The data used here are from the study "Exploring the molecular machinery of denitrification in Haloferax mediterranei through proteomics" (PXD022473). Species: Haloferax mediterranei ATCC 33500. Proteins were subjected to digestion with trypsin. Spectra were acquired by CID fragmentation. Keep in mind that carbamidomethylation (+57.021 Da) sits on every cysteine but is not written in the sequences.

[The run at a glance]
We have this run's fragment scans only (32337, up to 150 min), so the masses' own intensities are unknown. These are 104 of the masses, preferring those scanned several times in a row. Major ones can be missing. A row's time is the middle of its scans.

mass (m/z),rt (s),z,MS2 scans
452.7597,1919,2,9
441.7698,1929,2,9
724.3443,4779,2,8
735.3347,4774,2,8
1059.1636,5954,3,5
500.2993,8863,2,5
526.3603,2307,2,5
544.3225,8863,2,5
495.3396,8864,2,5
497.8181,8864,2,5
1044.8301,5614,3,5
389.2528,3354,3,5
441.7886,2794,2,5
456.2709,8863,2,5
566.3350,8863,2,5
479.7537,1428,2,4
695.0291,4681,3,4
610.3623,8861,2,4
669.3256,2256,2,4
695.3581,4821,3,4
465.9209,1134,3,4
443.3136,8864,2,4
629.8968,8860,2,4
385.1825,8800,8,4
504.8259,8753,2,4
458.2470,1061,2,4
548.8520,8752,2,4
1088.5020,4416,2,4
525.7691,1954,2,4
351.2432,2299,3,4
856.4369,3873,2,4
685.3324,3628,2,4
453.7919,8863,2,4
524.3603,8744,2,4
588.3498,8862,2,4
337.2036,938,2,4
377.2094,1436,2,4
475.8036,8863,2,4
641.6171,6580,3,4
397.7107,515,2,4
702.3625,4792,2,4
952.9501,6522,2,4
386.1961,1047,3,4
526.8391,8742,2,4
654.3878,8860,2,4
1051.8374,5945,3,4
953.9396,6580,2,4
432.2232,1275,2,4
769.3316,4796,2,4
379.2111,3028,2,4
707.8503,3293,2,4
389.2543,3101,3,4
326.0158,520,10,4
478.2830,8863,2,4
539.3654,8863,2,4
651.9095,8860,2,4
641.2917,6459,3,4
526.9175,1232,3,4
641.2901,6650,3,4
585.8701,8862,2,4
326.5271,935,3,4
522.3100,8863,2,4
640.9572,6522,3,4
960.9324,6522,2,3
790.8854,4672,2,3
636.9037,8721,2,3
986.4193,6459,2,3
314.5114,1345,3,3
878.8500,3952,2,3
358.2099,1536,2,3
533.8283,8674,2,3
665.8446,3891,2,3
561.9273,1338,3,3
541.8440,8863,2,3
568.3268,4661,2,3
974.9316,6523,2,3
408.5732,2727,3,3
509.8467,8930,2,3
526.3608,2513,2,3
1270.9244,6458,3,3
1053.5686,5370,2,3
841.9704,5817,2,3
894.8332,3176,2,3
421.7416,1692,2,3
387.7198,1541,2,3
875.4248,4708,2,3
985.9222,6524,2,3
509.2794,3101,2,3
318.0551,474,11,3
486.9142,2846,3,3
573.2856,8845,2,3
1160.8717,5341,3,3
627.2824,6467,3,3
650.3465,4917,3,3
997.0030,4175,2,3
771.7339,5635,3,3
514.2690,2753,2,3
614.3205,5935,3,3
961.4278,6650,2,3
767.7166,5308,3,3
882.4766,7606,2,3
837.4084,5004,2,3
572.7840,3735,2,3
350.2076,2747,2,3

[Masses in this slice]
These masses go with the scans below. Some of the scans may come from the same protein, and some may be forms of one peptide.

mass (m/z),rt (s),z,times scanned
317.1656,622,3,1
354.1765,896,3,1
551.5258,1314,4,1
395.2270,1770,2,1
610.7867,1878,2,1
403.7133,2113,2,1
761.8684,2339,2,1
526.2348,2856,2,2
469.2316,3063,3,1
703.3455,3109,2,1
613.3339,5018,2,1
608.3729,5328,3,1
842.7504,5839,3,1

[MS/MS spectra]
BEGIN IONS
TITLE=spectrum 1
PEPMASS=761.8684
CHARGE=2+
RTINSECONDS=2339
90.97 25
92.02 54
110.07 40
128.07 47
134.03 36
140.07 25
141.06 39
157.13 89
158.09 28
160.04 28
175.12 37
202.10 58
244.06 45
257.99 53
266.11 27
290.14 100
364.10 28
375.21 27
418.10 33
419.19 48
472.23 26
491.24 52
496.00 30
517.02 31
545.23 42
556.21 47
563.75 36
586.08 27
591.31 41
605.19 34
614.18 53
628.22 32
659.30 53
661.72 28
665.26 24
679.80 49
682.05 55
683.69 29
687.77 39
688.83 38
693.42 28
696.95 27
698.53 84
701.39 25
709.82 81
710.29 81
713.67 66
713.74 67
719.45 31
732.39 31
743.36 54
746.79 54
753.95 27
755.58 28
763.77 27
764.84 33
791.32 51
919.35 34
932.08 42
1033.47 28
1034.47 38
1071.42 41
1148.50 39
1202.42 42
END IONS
Labelled peaks:
ion	m/z
y1-NH3+	158.09
y1+	175.12
y2+	290.14
b3+	375.21
y3+	419.19
b4-H2O+	472.23
y12-NH3++	679.80
y6+	732.39
b7+	791.32
y9+	1033.47
y10+	1148.50
Candidate peptides:
#1 FRADGDETVLEDR, 85%
Protein: Cyclase (HFX_1804, I3R5J8)

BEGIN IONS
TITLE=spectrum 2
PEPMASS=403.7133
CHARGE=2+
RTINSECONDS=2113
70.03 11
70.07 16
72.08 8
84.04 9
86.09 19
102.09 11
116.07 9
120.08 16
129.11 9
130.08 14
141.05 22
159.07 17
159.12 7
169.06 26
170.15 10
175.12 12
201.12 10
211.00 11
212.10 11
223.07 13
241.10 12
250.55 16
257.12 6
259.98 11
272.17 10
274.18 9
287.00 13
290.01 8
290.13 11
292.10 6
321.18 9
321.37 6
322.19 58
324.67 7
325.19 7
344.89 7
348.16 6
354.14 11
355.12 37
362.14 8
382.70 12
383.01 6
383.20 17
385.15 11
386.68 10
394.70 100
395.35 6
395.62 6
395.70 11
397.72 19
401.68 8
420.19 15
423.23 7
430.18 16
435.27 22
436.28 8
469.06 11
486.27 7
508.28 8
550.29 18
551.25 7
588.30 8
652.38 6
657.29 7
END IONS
Labelled peaks:
ion	m/z
immonium L/I	86.09
immonium F	120.08
immonium R	129.11
b2-NH3+	169.06
y1+	175.12
b3+	257.12
y2+	322.19
b4-H2O+	354.14
b4-NH3+	355.12
precursor-H2O++	394.70
y3+	435.27
y4+	550.29
Candidate peptides:
#1 QGADLFR, 95%
Protein: Rubrerythrin family protein (HFX_1549, I3R4U6)

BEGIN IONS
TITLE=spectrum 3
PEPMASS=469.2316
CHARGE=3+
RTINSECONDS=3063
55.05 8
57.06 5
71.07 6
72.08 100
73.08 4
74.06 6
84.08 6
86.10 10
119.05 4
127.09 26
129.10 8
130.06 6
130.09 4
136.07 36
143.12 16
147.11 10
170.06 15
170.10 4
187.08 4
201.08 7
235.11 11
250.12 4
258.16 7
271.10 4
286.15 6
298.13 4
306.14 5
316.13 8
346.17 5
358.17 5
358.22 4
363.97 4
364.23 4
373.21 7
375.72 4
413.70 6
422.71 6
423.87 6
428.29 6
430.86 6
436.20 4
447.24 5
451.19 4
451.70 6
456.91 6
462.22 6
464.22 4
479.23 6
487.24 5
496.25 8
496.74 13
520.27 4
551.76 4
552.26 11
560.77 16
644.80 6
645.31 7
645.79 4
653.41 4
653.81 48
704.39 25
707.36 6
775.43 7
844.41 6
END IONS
Labelled peaks:
ion	m/z
immonium V	72.08
y1++	74.06
immonium K-NH3	84.08
immonium L/I	86.10
y1-H2O+	129.10
y1-NH3+	130.09
y1+	147.11
a2+	258.16
b2+	286.15
int(WE)	316.13
y8-H2O++	413.70
y8++	422.71
y11+++	436.20
b7++	451.19
y9-H2O++	487.24
y9++	496.25
y10-H2O++	551.76
y10++	560.77
y11-H2O++	644.80
y11-H2O++ isotope	645.31
y11++	653.81
y8+	844.41
Candidate peptides:
#1 VWEFHSDTSGLK, 99%
Protein: Cyclase (HFX_1804, I3R5J8)

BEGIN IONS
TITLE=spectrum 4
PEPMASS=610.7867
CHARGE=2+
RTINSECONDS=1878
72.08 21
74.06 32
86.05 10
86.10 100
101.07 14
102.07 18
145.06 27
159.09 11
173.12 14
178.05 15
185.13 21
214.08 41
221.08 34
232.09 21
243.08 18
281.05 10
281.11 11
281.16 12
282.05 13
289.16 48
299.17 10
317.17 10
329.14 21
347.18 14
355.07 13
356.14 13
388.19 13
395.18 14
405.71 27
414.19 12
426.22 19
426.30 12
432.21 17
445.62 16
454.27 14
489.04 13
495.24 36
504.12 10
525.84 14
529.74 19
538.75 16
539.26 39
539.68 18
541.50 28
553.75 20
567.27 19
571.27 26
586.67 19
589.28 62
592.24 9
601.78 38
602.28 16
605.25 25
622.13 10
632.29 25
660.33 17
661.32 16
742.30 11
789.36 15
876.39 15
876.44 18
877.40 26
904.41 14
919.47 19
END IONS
Labelled peaks:
ion	m/z
immonium T	74.06
immonium L/I	86.10
b1+	145.06
b2-H2O+	214.08
b2+	232.09
y3+	289.16
y7++	395.18
b4-H2O+	414.19
y4+	426.22
b4+	432.21
y9++	495.24
y10++	538.75
y5+	589.28
precursor-H2O++	601.78
precursor-NH3++	602.28
b6+	632.29
y6+	660.33
y7+	789.36
y8+	876.39
Candidate peptides:
#1 (+43.01)-TSLSEAYHGGR, 90%
Protein: Ribonuclease BN (HFX_0698, I3R2G1)

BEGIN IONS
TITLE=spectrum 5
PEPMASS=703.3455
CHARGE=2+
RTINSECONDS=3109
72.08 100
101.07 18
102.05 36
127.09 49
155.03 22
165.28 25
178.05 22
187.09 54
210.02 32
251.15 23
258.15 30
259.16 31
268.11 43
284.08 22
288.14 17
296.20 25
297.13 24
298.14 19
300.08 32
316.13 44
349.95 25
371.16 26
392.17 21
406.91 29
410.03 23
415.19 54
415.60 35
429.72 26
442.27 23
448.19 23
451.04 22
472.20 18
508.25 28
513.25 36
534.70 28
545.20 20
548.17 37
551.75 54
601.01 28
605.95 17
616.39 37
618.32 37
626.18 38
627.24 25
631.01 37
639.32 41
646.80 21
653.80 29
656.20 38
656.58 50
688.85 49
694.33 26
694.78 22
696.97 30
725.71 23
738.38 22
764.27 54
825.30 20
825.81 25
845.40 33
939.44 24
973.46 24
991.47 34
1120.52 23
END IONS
Labelled peaks:
ion	m/z
immonium V	72.08
immonium E	102.05
b3+	415.19
y11++	653.80
precursor-H2O++	694.33
y9-H2O+	973.46
y9+	991.47
y10+	1120.52
Candidate peptides:
#1 VWEFHSDTSGLK, 90%
Protein: Cyclase (HFX_1804, I3R5J8)

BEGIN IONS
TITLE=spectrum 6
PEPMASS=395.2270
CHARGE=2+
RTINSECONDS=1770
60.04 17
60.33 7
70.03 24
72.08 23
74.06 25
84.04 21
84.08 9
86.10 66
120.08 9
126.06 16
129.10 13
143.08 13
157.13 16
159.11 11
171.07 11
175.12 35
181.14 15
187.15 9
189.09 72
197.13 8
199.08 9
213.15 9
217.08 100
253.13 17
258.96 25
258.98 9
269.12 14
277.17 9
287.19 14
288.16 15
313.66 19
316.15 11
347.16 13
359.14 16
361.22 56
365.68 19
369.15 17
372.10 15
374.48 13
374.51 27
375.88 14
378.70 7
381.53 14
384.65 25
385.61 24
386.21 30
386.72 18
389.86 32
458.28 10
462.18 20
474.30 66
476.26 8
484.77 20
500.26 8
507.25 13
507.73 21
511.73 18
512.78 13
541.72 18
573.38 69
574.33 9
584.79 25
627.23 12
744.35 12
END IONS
Labelled peaks:
ion	m/z
a1+	60.04
immonium V	72.08
immonium E-H2O	84.04
immonium L/I	86.10
y1+	175.12
a2+	189.09
b2+	217.08
y5++	287.19
a3+	288.16
b3+	316.15
y3+	361.22
y4+	474.30
y5+	573.38
Candidate peptides:
#1 SEVLSVR, 95%
Protein: ABC transporter permease (dppC, I3R5P4)

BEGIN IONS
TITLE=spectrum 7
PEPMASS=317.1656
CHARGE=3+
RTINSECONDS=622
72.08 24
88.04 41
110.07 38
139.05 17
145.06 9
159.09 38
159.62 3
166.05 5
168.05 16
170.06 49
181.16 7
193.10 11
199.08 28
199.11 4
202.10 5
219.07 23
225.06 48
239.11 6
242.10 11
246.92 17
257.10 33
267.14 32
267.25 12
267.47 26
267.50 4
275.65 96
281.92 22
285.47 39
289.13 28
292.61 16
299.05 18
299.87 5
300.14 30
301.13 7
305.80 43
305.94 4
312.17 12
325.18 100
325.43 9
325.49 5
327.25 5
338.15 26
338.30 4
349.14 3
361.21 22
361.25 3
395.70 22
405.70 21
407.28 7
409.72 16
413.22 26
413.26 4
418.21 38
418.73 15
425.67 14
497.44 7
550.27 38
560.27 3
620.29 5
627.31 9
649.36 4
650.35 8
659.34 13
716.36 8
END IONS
Labelled peaks:
ion	m/z
immonium V	72.08
immonium H	110.07
immonium W	159.09
y4++	275.65
b2+	301.13
y2+	312.17
y5++	325.18
y3+	413.22
y6++	418.21
y4+	550.27
b5-H2O+	620.29
y5+	649.36
Candidate peptides:
#1 NWVHTHR, 90%
Protein: Cyclase (HFX_1804, I3R5J8)

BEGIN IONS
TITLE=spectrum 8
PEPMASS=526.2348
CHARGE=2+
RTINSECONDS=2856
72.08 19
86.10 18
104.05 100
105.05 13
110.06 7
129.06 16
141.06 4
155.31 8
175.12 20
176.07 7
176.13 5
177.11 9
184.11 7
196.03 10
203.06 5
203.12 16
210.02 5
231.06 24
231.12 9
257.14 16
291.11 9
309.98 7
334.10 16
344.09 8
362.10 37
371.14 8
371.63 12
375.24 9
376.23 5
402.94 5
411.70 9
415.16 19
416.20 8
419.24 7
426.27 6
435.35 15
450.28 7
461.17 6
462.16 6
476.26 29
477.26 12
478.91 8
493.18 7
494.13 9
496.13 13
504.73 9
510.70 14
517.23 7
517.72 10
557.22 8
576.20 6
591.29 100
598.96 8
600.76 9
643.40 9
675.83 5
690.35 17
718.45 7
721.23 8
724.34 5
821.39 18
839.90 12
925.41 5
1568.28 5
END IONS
Labelled peaks:
ion	m/z
immonium V	72.08
immonium M	104.05
y1+	175.12
a2+	203.06
int(MV-CO)	203.12
b2+	231.06
int(MV)	231.12
a3+	334.10
b3-H2O+	344.09
b3+	362.10
y3+	419.24
b4+	461.17
y4+	476.26
precursor-H2O++	517.23
precursor-NH3++	517.72
b5+	576.20
y5+	591.29
y6+	690.35
y7+	821.39
Candidate peptides:
#1 DDMVDGPFR, 90%
Protein: Cyclase (HFX_1804, I3R5J8)

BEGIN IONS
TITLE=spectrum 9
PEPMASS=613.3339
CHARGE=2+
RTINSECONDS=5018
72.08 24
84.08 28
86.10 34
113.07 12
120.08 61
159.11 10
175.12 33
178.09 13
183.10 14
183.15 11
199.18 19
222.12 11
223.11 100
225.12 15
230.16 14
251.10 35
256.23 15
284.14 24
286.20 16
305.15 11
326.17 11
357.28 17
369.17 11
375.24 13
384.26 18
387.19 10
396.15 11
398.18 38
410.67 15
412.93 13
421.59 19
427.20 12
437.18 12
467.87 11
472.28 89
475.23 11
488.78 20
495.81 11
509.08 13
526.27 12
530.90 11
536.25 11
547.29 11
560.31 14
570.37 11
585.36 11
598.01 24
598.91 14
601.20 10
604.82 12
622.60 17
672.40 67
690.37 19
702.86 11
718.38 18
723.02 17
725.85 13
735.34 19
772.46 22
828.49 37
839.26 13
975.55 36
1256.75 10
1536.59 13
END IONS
Labelled peaks:
ion	m/z
immonium V	72.08
immonium L/I	86.10
immonium F	120.08
y1+	175.12
a2+	223.11
b2+	251.10
y3+	375.24
b3+	398.18
b4-H2O+	437.18
y4+	472.28
b5-H2O+	536.25
y5+	585.36
precursor-NH3++	604.82
y6+	672.40
y8+	828.49
y9+	975.55
Candidate peptides:
#1 SYFGVSIPSLR, 99%
Protein: CAAX protease (HFX_2092, I3R6C3)

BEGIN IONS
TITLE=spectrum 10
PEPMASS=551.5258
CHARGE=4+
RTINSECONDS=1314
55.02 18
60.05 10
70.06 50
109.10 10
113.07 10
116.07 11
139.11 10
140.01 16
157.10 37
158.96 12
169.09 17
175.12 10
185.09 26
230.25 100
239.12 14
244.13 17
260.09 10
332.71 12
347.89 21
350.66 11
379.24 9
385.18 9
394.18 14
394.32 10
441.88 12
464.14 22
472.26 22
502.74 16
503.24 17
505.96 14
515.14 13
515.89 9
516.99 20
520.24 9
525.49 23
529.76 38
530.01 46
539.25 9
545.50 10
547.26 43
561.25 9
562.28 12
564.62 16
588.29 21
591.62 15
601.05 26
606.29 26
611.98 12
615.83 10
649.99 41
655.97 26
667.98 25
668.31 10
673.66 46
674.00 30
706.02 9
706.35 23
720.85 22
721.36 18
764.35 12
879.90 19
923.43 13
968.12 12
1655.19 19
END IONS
Labelled peaks: nothing assigned
Candidate peptides: none found

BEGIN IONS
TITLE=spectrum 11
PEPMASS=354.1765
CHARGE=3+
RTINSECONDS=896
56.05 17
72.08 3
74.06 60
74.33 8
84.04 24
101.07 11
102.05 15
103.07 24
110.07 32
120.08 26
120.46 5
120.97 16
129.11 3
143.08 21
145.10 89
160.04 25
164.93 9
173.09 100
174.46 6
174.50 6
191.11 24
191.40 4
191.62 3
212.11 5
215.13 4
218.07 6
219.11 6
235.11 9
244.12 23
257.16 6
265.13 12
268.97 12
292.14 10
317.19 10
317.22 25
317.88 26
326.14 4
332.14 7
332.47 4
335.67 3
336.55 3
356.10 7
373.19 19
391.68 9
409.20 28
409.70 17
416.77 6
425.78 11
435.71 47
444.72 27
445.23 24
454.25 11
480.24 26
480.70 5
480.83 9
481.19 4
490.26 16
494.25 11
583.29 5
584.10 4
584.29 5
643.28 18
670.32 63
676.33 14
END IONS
Labelled peaks:
ion	m/z
a1+	74.06
immonium E-H2O	84.04
immonium E	102.05
immonium H	110.07
immonium F	120.08
int(AA)	143.08
a2+	145.10
b2+	173.09
y4-NH3++	219.11
int(FS)	235.11
y3+	317.19
y6++	335.67
b4-H2O+	373.19
y7++	409.20
y8-H2O++	435.71
y8++	444.72
y4+	454.25
y9++	480.24
y5+	583.29
y6+	670.32
Candidate peptides:
#1 TAAFSEHAAR, 99%
Protein: Rubrerythrin family protein (HFX_1549, I3R4U6)

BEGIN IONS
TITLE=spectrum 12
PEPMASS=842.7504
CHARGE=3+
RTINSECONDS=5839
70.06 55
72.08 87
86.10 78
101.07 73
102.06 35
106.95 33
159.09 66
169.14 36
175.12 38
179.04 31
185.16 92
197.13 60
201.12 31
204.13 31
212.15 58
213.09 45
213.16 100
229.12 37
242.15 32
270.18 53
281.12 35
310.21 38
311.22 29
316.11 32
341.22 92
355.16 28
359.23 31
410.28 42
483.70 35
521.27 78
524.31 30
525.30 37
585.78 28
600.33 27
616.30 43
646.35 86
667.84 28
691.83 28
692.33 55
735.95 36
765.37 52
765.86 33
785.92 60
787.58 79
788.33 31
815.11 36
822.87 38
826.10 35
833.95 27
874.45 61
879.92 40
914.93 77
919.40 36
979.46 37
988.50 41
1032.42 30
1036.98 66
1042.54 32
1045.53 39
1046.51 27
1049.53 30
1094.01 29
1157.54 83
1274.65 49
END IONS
Labelled peaks:
ion	m/z
immonium P	70.06
immonium V	72.08
immonium L/I	86.10
immonium E	102.06
y1+	175.12
a2+	185.16
b2+	213.16
int(LGA)	242.15
b3+	270.18
b4+	341.22
y9++	521.27
y10++	585.78
y12++	691.83
y13++	765.37
y14++	822.87
y16++	914.93
y17++	979.46
y18++	1036.98
y21++	1157.54
Candidate peptides:
#1 VLGALDEAIDFPDEPGPMHAYLR, 99%
Protein: Rubrerythrin family protein (HFX_1549, I3R4U6)

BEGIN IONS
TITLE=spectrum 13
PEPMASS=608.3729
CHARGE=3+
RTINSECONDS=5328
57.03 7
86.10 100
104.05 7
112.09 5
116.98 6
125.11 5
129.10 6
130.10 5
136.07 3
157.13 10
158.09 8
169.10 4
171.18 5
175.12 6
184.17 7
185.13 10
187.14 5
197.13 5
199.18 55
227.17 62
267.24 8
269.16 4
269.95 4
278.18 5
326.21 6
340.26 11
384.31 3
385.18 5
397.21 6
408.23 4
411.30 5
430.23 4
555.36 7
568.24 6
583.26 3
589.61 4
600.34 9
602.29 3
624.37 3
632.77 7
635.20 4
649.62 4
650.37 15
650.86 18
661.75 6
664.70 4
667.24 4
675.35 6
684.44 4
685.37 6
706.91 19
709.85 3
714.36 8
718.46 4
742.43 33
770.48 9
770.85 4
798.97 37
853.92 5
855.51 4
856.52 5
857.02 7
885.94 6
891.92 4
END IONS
Labelled peaks:
ion	m/z
immonium L/I	86.10
immonium R-NH3	112.09
int(LA-CO)	157.13
y1-NH3+	158.09
int(PA)	169.10
y1+	175.12
int(LA)	185.13
a2+	199.18
b2+	227.17
y5++	278.18
b3+	340.26
b4+	411.30
y5+	555.36
y12++	650.37
y13++	706.91
y14++	742.43
y7+	770.48
y15++	798.97
y16++	855.51
Candidate peptides:
#1 LLLALTEADLSKPAVLR, 99%
Protein: Rubrerythrin family protein (HFX_1549, I3R4U6)

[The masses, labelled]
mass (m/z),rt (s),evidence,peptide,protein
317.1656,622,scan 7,NWVHTHR,Cyclase (I3R5J8)
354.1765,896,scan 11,TAAFSEHAAR,Rubrerythrin family protein (I3R4U6)
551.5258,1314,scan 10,unknown,-
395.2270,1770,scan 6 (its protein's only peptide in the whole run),SEVLSVR,dppC (rests on one peptide)
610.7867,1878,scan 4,(+43.01)-TSLSEAYHGGR,Ribonuclease BN (I3R2G1)
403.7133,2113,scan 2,QGADLFR,Rubrerythrin family protein (I3R4U6)
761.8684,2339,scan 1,FRADGDETVLEDR,Cyclase (I3R5J8)
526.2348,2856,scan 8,DDMVDGPFR,Cyclase (I3R5J8)
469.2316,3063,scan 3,VWEFHSDTSGLK,Cyclase (I3R5J8)
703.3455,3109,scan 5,VWEFHSDTSGLK,Cyclase (I3R5J8)
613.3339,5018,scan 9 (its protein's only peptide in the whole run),SYFGVSIPSLR,CAAX protease (I3R6C3) (rests on one peptide)
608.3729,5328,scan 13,LLLALTEADLSKPAVLR,Rubrerythrin family protein (I3R4U6)
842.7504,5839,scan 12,VLGALDEAIDFPDEPGPMHAYLR,Rubrerythrin family protein (I3R4U6)

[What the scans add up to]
- Scans 1, 3, 5, 7 and 8: 4 peptides of Cyclase (HFX_1804, I3R5J8). These scans cover residues 17-28 and 93-121 of its 159 residues.
- Scans 2, 11, 12 and 13: 4 peptides of Rubrerythrin family protein (HFX_1549, I3R4U6). These scans cover residues 26-52, 85-107 and 145-151 of its 211 residues.